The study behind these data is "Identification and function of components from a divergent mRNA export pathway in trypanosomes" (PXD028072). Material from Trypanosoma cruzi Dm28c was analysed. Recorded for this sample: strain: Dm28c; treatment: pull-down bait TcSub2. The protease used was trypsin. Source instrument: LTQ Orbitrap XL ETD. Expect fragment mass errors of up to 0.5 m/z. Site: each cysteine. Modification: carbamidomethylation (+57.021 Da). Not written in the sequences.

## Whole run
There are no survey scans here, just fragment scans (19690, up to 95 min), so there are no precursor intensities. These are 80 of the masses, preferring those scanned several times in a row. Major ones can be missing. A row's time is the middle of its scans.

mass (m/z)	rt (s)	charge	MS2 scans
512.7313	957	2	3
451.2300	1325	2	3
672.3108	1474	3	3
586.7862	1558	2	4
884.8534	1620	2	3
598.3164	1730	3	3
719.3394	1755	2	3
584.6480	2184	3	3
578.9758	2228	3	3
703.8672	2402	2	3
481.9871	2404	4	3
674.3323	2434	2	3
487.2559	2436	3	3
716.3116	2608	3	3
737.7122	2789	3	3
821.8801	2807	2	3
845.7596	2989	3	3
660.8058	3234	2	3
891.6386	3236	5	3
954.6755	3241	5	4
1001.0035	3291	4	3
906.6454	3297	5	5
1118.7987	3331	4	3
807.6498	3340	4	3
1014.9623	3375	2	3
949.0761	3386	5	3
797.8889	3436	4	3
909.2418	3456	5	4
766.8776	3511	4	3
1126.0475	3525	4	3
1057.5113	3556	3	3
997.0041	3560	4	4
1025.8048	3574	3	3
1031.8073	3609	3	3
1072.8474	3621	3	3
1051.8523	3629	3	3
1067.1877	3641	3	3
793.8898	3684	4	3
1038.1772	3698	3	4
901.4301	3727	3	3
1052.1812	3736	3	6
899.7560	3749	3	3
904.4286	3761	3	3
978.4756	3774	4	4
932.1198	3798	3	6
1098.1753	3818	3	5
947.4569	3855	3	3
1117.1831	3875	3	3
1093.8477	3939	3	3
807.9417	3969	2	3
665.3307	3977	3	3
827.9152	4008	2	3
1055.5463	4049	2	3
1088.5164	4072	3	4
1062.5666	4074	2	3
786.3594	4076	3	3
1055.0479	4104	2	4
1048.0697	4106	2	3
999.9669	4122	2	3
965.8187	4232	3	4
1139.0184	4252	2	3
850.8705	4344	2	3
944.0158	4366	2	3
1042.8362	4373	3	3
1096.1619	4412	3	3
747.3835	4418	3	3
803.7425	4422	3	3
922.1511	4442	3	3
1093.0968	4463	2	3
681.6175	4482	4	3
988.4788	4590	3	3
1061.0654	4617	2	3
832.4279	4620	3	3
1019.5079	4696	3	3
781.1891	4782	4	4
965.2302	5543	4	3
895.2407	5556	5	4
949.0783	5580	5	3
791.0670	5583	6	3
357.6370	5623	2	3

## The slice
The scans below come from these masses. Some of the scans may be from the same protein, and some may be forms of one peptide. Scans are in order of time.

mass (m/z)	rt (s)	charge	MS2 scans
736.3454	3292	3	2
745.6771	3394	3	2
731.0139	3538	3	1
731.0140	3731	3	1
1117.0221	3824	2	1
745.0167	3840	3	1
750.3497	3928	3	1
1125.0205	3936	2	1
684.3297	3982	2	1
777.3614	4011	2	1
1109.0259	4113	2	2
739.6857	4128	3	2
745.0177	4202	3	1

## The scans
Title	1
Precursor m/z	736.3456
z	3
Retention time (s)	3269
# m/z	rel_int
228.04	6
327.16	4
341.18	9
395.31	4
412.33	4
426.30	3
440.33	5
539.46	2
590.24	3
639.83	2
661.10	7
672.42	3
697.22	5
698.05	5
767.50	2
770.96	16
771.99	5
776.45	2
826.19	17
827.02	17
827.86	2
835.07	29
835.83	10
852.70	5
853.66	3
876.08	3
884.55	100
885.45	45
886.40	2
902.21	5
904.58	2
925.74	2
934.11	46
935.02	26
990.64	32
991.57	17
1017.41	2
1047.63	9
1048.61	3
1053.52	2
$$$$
Best candidate: INLVVQFDM(ox)ASDADSCLHR
Reliability: high, 99%
Source protein: RNA helicase (TCDM_04204, V5B1V6)
Fragment ions: {"b(2)+": 228.04, "b(3)+": 341.18, "a(4)+": 412.33, "b(4)+": 440.33, "b(5)+": 539.46, "y(11)++": 639.83, "y(5)+": 672.42, "y(12)++": 697.22, "y(13)++": 770.96, "y(14)-H2O++ or y(14)-NH3++": 826.19, "y(14)++": 835.07, "y(15)++": 884.55, "y(16)++": 934.11, "y(17)++": 990.64, "y(18)++": 1047.63}

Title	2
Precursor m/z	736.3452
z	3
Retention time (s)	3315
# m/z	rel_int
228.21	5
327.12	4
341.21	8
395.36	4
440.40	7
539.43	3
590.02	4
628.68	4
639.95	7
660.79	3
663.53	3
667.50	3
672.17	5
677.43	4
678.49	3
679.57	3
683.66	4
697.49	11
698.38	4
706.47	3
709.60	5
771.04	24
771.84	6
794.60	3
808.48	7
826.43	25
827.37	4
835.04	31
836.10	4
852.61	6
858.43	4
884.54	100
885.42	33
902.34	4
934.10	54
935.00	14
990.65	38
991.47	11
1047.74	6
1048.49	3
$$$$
The same precursor as scan 1. Shared peaks include scan 1's y(11)++, y(12)++, y(13)++, y(14)++, y(15)++, y(16)++, y(17)++ and y(18)++.
Best candidate: INLVVQFDM(ox)ASDADSCLHR
Reliability: high, 99%
Source protein: RNA helicase (TCDM_04204, V5B1V6)
Fragment ions: {"b(2)+": 228.21, "b(3)+": 341.21, "b(4)+": 440.40, "b(5)+": 539.43, "y(11)++": 639.95, "b(6)+": 667.50, "y(5)+": 672.17, "y(12)++": 697.49, "y(13)++": 771.04, "y(14)++": 835.04, "y(7)+": 858.43, "y(15)++": 884.54, "y(16)++": 934.10, "y(17)++": 990.65, "y(18)++": 1047.74}

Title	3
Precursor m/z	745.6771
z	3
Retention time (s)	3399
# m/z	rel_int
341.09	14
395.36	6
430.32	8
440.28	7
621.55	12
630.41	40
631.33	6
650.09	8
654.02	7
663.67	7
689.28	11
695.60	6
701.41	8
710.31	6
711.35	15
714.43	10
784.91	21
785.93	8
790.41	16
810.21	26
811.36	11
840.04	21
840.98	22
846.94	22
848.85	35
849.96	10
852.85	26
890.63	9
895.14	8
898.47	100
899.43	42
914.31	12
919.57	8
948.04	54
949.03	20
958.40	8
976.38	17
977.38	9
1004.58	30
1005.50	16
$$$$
Best candidate: INLVVQFDM(ox)AS(fo)DADSCLHR
Reliability: very low, 25%
Other possibilities: INLVVQFDM(ox)ASDADS(fo)CLHR - very low, 10%
Source protein: RNA helicase (TCDM_04204, V5B1V6), if the peptide is right
Fragment ions, taking the likeliest candidate: {"b(3)+": 341.09, "b(4)+": 440.28, "y(11)++": 654.02, "b(12)++": 689.28, "y(12)++": 711.35, "y(13)++": 784.91, "y(14)++": 848.85, "y(15)++": 898.47, "y(16)++": 948.04, "y(17)++": 1004.58}

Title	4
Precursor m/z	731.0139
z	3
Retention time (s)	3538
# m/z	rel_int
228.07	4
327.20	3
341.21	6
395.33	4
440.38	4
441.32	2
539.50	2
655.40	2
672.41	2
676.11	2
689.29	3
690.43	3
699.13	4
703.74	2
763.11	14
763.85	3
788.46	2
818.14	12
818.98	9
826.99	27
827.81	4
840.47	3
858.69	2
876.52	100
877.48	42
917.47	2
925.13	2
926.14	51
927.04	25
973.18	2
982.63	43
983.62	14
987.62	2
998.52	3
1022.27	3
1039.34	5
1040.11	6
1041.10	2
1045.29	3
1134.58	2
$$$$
Against scan 2, this peptide measures about 15.99 Da lighter. Recurring here: that scan's b(2)+, b(3)+, b(4)+ and y(5)+. Shifted by that mass, divided by the ion's charge: scan 2's y(12)++ to 689.29, y(13)++ to 763.11, y(14)++ to 826.99, y(15)++ to 876.52, y(16)++ to 926.14.
Best candidate: INLVVQFDMASDADSCLHR
Reliability: high, 99%
Source protein: RNA helicase (TCDM_04204, V5B1V6)
Fragment ions: {"b(2)+": 228.07, "b(3)+": 341.21, "b(4)+": 440.38, "y(5)+": 672.41, "y(12)++": 689.29, "y(13)++": 763.11, "y(14)-H2O++ or y(14)-NH3++": 818.14, "y(14)++": 826.99, "y(7)-H2O+": 840.47, "y(15)++": 876.52, "y(16)++": 926.14, "y(17)++": 982.63, "y(18)++": 1039.34}

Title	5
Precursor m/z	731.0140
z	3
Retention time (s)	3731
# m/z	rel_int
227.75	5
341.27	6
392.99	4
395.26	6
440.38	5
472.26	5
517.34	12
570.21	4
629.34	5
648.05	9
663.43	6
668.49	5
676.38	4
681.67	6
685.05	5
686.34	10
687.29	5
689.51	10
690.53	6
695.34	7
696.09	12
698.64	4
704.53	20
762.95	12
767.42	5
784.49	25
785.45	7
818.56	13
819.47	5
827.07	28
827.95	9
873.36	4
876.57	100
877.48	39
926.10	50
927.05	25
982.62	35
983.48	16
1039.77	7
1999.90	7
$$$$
Same precursor as scan 4, but 3 min later. Shared peaks include scan 4's b(4)+, y(12)++, y(13)++, y(14)++, y(15)++, y(16)++, y(17)++ and y(18)++.
Best candidate: INLVVQFDMASDADSCLHR
Reliability: fairly high, 90%
Source protein: RNA helicase (TCDM_04204, V5B1V6)
Fragment ions: {"b(3)+": 341.27, "b(4)+": 440.38, "y(12)++": 689.51, "y(13)++": 762.95, "y(14)++": 827.07, "y(15)++": 876.57, "y(16)++": 926.10, "y(17)++": 982.62, "y(18)++": 1039.77, "b(18)-NH3+": 1999.90}

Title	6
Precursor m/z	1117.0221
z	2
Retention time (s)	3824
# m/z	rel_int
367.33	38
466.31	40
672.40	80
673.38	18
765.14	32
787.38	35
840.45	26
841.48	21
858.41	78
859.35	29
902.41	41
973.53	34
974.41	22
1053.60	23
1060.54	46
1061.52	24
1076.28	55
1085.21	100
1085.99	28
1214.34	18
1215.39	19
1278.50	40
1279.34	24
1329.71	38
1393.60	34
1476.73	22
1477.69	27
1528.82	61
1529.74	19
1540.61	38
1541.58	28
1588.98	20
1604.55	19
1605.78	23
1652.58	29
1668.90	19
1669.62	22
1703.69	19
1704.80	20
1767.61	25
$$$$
Against scan 1, this peptide measures about 26.01 Da heavier. Shared peaks include that scan's y(5)+. Shifted by that mass: that scan's b(3)+ to 367.33, b(4)+ to 466.31.
Best candidate: (+26)-INLVVQFDM(ox)ASDADSCLHR
Reliability: fairly high, 85%
Source protein: RNA helicase (TCDM_04204, V5B1V6)
Fragment ions: {"b(3)+": 367.33, "b(4)+": 466.31, "y(5)+": 672.40, "y(5)+ isotope": 673.38, "y(6)+": 787.38, "b(7)+": 840.45, "y(7)+": 858.41, "y(7)+ isotope": 859.35, "y(8)+": 973.53, "y(8)+ isotope": 974.41, "y(9)+": 1060.54, "y(9)+ isotope": 1061.52, "y(11)+": 1278.50, "y(11)+ isotope": 1279.34, "y(12)+": 1393.60, "y(13)+": 1540.61, "y(13)+ isotope": 1541.58, "y(14)+": 1668.90, "y(15)+": 1767.61}

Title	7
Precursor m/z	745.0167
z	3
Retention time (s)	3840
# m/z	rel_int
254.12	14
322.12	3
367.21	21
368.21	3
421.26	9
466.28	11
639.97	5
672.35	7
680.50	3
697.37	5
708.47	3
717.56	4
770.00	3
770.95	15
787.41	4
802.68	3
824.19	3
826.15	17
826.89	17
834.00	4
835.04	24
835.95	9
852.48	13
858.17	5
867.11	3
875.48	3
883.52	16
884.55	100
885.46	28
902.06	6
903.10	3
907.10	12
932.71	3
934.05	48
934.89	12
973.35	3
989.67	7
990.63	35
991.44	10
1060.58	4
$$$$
The same neutral mass as scan 6, in a different charge state and at about the same time. The peaks in common include scan 6's b(3)+, b(4)+, y(5)+, y(6)+ and y(8)+.
Best candidate: (+26)-INLVVQFDM(ox)ASDADSCLHR
Reliability: medium, 80%
Source protein: RNA helicase (TCDM_04204, V5B1V6), if the peptide is right
Fragment ions: {"b(2)+": 254.12, "b(3)+": 367.21, "b(3)+ isotope": 368.21, "b(4)+": 466.28, "y(11)++": 639.97, "y(5)+": 672.35, "y(12)++": 697.37, "y(13)++": 770.95, "y(6)+": 787.41, "y(14)++": 835.04, "y(15)-H2O++": 875.48, "y(15)++": 884.55, "y(16)++": 934.05, "y(8)+": 973.35, "y(17)++": 990.63}

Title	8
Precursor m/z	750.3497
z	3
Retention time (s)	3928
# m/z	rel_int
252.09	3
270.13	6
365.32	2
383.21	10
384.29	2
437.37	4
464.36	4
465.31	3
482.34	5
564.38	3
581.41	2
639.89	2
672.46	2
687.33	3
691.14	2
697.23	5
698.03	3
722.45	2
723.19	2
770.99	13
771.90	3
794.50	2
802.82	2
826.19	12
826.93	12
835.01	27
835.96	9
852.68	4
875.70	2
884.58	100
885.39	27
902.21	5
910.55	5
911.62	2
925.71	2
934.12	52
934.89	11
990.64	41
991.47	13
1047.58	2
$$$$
Relative to scan 1, this peptide measures about 42.01 Da heavier. Recurring here: that scan's y(5)+, y(11)++, y(12)++, y(13)++, y(14)++, y(15)++, y(16)++ and y(17)++. Shifted by that mass: scan 1's b(2)+ to 270.13, b(3)+ to 383.21, b(4)+ to 482.34, b(5)+ to 581.41.
Best candidate: (ac)-INLVVQFDM(ox)ASDADSCLHR
Reliability: low, 60%
Source protein: RNA helicase (TCDM_04204, V5B1V6), if the peptide is right
Fragment ions: {"b(2)-H2O+": 252.09, "b(2)+": 270.13, "b(3)+": 383.21, "b(3)+ isotope": 384.29, "b(4)-H2O+": 464.36, "b(4)+": 482.34, "b(5)-NH3+": 564.38, "b(5)+": 581.41, "y(11)++": 639.89, "y(5)+": 672.46, "b(12)-H2O++": 687.33, "y(12)++": 697.23, "y(13)++": 770.99, "y(14)-H2O++ or y(14)-NH3++": 826.19, "y(14)++": 835.01, "y(15)++": 884.58, "y(16)++": 934.12, "y(17)++": 990.64}

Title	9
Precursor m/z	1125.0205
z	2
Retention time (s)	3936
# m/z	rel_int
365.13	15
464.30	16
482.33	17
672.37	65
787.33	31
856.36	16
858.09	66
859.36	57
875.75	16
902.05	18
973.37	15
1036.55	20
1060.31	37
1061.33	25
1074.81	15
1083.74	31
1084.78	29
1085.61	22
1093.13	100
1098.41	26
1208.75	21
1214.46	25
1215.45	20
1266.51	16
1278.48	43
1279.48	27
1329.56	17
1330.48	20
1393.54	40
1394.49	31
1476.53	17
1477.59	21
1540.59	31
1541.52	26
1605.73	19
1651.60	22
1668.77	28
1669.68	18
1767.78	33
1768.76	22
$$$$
Against scan 2, the neutral mass is about 42.01 Da heavier. The peaks in common include scan 2's y(5)+ and y(7)+. Moved by the same mass: that scan's b(4)+ to 482.33.
Best candidate: (ac)-INLVVQFDM(ox)ASDADSCLHR
Reliability: low, 50%
Source protein: RNA helicase (TCDM_04204, V5B1V6), if the peptide is right
Fragment ions: {"b(3)-H2O+": 365.13, "b(4)-H2O+": 464.30, "b(4)+": 482.33, "y(5)+": 672.37, "y(6)+": 787.33, "b(7)+": 856.36, "y(7)+": 858.09, "y(8)+": 973.37, "y(9)+": 1060.31, "y(9)+ isotope": 1061.33, "y(11)+": 1278.48, "y(11)+ isotope": 1279.48, "y(12)+": 1393.54, "y(12)+ isotope": 1394.49, "y(13)+": 1540.59, "y(13)+ isotope": 1541.52, "y(14)-NH3+": 1651.60, "y(14)+": 1668.77, "y(14)+ isotope": 1669.68, "y(15)+": 1767.78, "y(15)+ isotope": 1768.76}

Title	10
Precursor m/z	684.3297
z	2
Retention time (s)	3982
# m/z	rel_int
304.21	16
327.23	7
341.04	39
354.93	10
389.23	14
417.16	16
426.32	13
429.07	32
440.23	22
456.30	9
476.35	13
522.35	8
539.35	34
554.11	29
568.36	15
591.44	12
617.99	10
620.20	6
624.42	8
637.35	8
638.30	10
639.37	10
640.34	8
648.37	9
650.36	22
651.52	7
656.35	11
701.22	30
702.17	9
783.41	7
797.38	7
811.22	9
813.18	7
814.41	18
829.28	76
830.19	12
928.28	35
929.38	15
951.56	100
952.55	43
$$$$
Against scan 2, the neutral mass is about 839.37 Da lighter. The peaks in common include that scan's b(3)+, b(4)+ and b(5)+.
Best candidate: INLVVQFDM(ox)ASD
Reliability: high, 99%
Source protein: RNA helicase (TCDM_04204, V5B1V6)
Fragment ions: {"b(3)+": 341.04, "b(4)+": 440.23, "b(5)-NH3+": 522.35, "b(5)+": 539.35, "y(5)+": 554.11, "b(6)-NH3+": 650.36, "b(6)-NH3+ isotope": 651.52, "y(6)+": 701.22, "y(6)+ isotope": 702.17, "b(7)-NH3+": 797.38, "y(7)-H2O+": 811.22, "b(7)+": 814.41, "y(7)+": 829.28, "y(7)+ isotope": 830.19, "y(8)+": 928.28}

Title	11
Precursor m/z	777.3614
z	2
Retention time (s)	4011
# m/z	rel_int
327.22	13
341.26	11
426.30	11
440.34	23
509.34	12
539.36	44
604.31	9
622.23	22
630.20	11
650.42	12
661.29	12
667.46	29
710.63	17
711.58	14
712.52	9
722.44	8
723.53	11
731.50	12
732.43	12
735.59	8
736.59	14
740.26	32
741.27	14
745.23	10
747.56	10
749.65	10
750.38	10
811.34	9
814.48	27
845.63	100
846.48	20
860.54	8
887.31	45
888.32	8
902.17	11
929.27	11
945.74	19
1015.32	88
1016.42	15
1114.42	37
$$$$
Compared with scan 10, the neutral mass is about 186.06 Da heavier. The peaks in common include scan 10's b(3)+, b(4)+, b(5)+ and b(7)+. Moved by the same mass: scan 10's y(5)+ to 740.26 (y(7)+ here), y(6)+ to 887.31 (y(8)+ here), y(7)+ to 1015.32 (y(9)+ here), y(8)+ to 1114.42 (y(10)+ here).
Best candidate: INLVVQFDM(ox)ASDAD
Reliability: fairly high, 90%
Source protein: RNA helicase (TCDM_04204, V5B1V6)
Fragment ions: {"b(3)+": 341.26, "b(4)+": 440.34, "b(5)+": 539.36, "b(6)-NH3+": 650.42, "b(6)+": 667.46, "y(7)+": 740.26, "y(7)+ isotope": 741.27, "b(7)+": 814.48, "y(8)+": 887.31, "y(8)+ isotope": 888.32, "y(9)+": 1015.32, "y(9)+ isotope": 1016.42, "y(10)+": 1114.42}

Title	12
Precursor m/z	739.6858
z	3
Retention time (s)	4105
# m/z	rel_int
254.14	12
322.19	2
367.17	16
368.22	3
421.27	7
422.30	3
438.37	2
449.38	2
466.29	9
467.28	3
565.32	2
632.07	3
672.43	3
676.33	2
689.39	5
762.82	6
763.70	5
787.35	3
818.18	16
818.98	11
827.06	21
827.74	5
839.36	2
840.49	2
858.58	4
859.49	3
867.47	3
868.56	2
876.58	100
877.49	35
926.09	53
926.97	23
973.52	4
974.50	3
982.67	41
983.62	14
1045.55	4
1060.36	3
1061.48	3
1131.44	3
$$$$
Against scan 6, the neutral mass is about 15.99 Da lighter. The peaks in common include that scan's b(3)+, b(4)+, b(7)+, y(5)+, y(6)+ and y(9)+.
Best candidate: (+26)-INLVVQFDMASDADSCLHR
Reliability: medium, 80%
Source protein: RNA helicase (TCDM_04204, V5B1V6), if the peptide is right
Fragment ions: {"b(2)+": 254.14, "b(3)+": 367.17, "b(3)+ isotope": 368.22, "b(4)+": 466.29, "b(4)+ isotope": 467.28, "b(5)+": 565.32, "y(5)+": 672.43, "b(6)-NH3+": 676.33, "y(12)++": 689.39, "y(13)++": 762.82, "y(6)+": 787.35, "y(14)-H2O++ or y(14)-NH3++": 818.18, "y(14)++": 827.06, "b(7)+": 840.49, "y(15)-H2O++": 867.47, "y(15)++": 876.58, "y(16)++": 926.09, "y(17)++": 982.67, "y(9)+": 1060.36, "y(10)+": 1131.44}

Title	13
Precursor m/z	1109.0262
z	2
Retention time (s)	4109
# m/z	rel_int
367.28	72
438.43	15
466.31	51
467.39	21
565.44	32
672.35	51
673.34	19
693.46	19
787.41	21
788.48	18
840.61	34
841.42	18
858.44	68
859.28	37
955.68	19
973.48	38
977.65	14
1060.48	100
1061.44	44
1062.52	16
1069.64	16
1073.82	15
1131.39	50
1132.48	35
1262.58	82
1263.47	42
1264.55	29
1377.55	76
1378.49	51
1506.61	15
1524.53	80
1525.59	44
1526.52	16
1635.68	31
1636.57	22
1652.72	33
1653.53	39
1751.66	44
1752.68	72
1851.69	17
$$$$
Compared with scan 6, this peptide measures about 15.99 Da lighter. Shared peaks include that scan's b(3)+, b(4)+, b(7)+, y(5)+, y(6)+, y(7)+, y(8)+ and y(9)+. Moved by the same mass: that scan's y(11)+ to 1262.58, y(12)+ to 1377.55, y(13)+ to 1524.53, y(14)+ to 1652.72, y(15)+ to 1751.66.
Best candidate: (+26)-INLVVQFDMASDADSCLHR
Reliability: fairly high, 85%
Source protein: RNA helicase (TCDM_04204, V5B1V6)
Fragment ions: {"b(3)+": 367.28, "a(4)+": 438.43, "b(4)+": 466.31, "b(4)+ isotope": 467.39, "b(5)+": 565.44, "y(5)+": 672.35, "y(5)+ isotope": 673.34, "b(6)+": 693.46, "y(6)+": 787.41, "b(7)+": 840.61, "y(7)+": 858.44, "y(7)+ isotope": 859.28, "b(8)+": 955.68, "y(8)+": 973.48, "y(9)+": 1060.48, "y(9)+ isotope": 1061.44, "b(9)-NH3+": 1069.64, "y(10)+": 1131.39, "y(10)+ isotope": 1132.48, "y(11)+": 1262.58, "y(11)+ isotope": 1263.47, "y(12)+": 1377.55, "y(12)+ isotope": 1378.49, "y(13)-H2O+": 1506.61, "y(13)+": 1524.53, "y(13)+ isotope": 1525.59, "y(14)-NH3+": 1635.68, "y(14)-NH3+ isotope": 1636.57, "y(14)+": 1652.72, "y(14)+ isotope": 1653.53, "y(15)+": 1751.66}

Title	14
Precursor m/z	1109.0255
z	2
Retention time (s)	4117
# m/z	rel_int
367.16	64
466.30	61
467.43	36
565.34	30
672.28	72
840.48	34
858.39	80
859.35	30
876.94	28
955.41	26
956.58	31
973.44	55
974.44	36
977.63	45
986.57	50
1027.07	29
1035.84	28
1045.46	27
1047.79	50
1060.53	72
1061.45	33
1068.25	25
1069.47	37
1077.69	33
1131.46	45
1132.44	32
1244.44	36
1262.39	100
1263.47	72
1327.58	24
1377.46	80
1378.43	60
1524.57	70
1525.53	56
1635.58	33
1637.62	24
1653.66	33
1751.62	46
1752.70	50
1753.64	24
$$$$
Same precursor as scan 13 and at about the same time. Recurring here: that scan's y(7)+, y(8)+, y(9)+, y(10)+, y(11)+, y(12)+, y(13)+ and y(15)+.
Best candidate: (+26)-INLVVQFDMASDADSCLHR
Reliability: fairly high, 85%
Source protein: RNA helicase (TCDM_04204, V5B1V6)
Fragment ions: {"b(3)+": 367.16, "b(4)+": 466.30, "b(5)+": 565.34, "y(5)+": 672.28, "b(7)+": 840.48, "y(7)+": 858.39, "y(7)+ isotope": 859.35, "b(8)+": 955.41, "y(8)+": 973.44, "y(8)+ isotope": 974.44, "y(9)+": 1060.53, "y(9)+ isotope": 1061.45, "b(9)-NH3+": 1069.47, "y(10)+": 1131.46, "y(10)+ isotope": 1132.44, "y(11)+": 1262.39, "y(11)+ isotope": 1263.47, "y(12)+": 1377.46, "y(12)+ isotope": 1378.43, "y(13)+": 1524.57, "y(13)+ isotope": 1525.53, "y(15)+": 1751.62, "y(15)+ isotope": 1752.70}

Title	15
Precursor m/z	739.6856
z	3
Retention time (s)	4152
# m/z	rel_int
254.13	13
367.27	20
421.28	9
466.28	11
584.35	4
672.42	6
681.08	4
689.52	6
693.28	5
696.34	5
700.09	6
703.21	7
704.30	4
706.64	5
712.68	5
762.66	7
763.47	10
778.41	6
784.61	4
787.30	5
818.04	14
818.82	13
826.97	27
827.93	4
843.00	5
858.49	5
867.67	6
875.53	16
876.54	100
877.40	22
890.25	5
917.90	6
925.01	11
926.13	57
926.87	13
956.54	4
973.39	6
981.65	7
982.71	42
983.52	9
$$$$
The same neutral mass as scan 14, at another charge. Recurring here: that scan's b(3)+, b(4)+, y(5)+, y(7)+ and y(8)+.
Best candidate: (+26)-INLVVQFDMASDADSCLHR
Reliability: medium, 75%
Source protein: RNA helicase (TCDM_04204, V5B1V6), if the peptide is right
Fragment ions: {"b(2)+": 254.13, "b(3)+": 367.27, "b(4)+": 466.28, "y(5)+": 672.42, "y(12)++": 689.52, "y(6)+": 787.30, "y(14)-H2O++": 818.04, "y(14)++": 826.97, "y(7)+": 858.49, "y(15)++": 876.54, "y(16)++": 926.13, "y(8)+": 973.39, "y(17)++": 982.71}

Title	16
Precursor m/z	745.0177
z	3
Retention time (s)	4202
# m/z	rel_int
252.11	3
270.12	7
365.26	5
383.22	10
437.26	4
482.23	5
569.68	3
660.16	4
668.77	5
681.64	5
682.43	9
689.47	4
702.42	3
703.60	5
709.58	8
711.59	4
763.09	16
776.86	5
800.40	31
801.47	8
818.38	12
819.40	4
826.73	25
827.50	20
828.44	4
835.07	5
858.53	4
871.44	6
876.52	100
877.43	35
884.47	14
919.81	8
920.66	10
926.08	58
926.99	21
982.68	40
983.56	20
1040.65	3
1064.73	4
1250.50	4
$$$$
Best candidate: (ac)-INLVVQFDMASDADSCLHR
Reliability: very low, 30%
Source protein: RNA helicase (TCDM_04204, V5B1V6), if the peptide is right
Fragment ions: {"b(2)-H2O+": 252.11, "b(2)+": 270.12, "b(3)-H2O+": 365.26, "b(3)+": 383.22, "b(4)+": 482.23, "y(12)++": 689.47, "b(6)+": 709.58, "y(13)++": 763.09, "y(14)++": 826.73, "y(7)+": 858.53, "y(15)++": 876.52, "y(16)++": 926.08, "y(17)++": 982.68}

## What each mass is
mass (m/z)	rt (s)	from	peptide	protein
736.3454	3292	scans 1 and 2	INLVVQFDM(ox)ASDADSCLHR	RNA helicase (V5B1V6)
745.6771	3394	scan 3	INLVVQFDM(ox)AS(fo)DADSCLHR (only a guess)	RNA helicase (V5B1V6), if the peptide is right
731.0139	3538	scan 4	INLVVQFDMASDADSCLHR	RNA helicase (V5B1V6)
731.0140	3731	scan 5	INLVVQFDMASDADSCLHR	RNA helicase (V5B1V6)
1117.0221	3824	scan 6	(+26)-INLVVQFDM(ox)ASDADSCLHR	RNA helicase (V5B1V6)
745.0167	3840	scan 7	(+26)-INLVVQFDM(ox)ASDADSCLHR (uncertain)	RNA helicase (V5B1V6), if the peptide is right
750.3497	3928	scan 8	(ac)-INLVVQFDM(ox)ASDADSCLHR (uncertain)	RNA helicase (V5B1V6), if the peptide is right
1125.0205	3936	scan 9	(ac)-INLVVQFDM(ox)ASDADSCLHR (uncertain)	RNA helicase (V5B1V6), if the peptide is right
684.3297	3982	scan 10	INLVVQFDM(ox)ASD	RNA helicase (V5B1V6)
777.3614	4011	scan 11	INLVVQFDM(ox)ASDAD	RNA helicase (V5B1V6)
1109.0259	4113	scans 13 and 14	(+26)-INLVVQFDMASDADSCLHR	RNA helicase (V5B1V6)
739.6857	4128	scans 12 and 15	(+26)-INLVVQFDMASDADSCLHR (uncertain)	RNA helicase (V5B1V6), if the peptide is right
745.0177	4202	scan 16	(ac)-INLVVQFDMASDADSCLHR (only a guess)	RNA helicase (V5B1V6), if the peptide is right

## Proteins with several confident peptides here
- Scans 1, 2, 4, 5, 6, 10, 11, 13 and 14: 3 peptides of RNA helicase (TCDM_04204, V5B1V6). These scans cover residues 352-370 of its 436 residues. Scans 3, 7, 8, 9, 12, 15 and 16 may belong here too.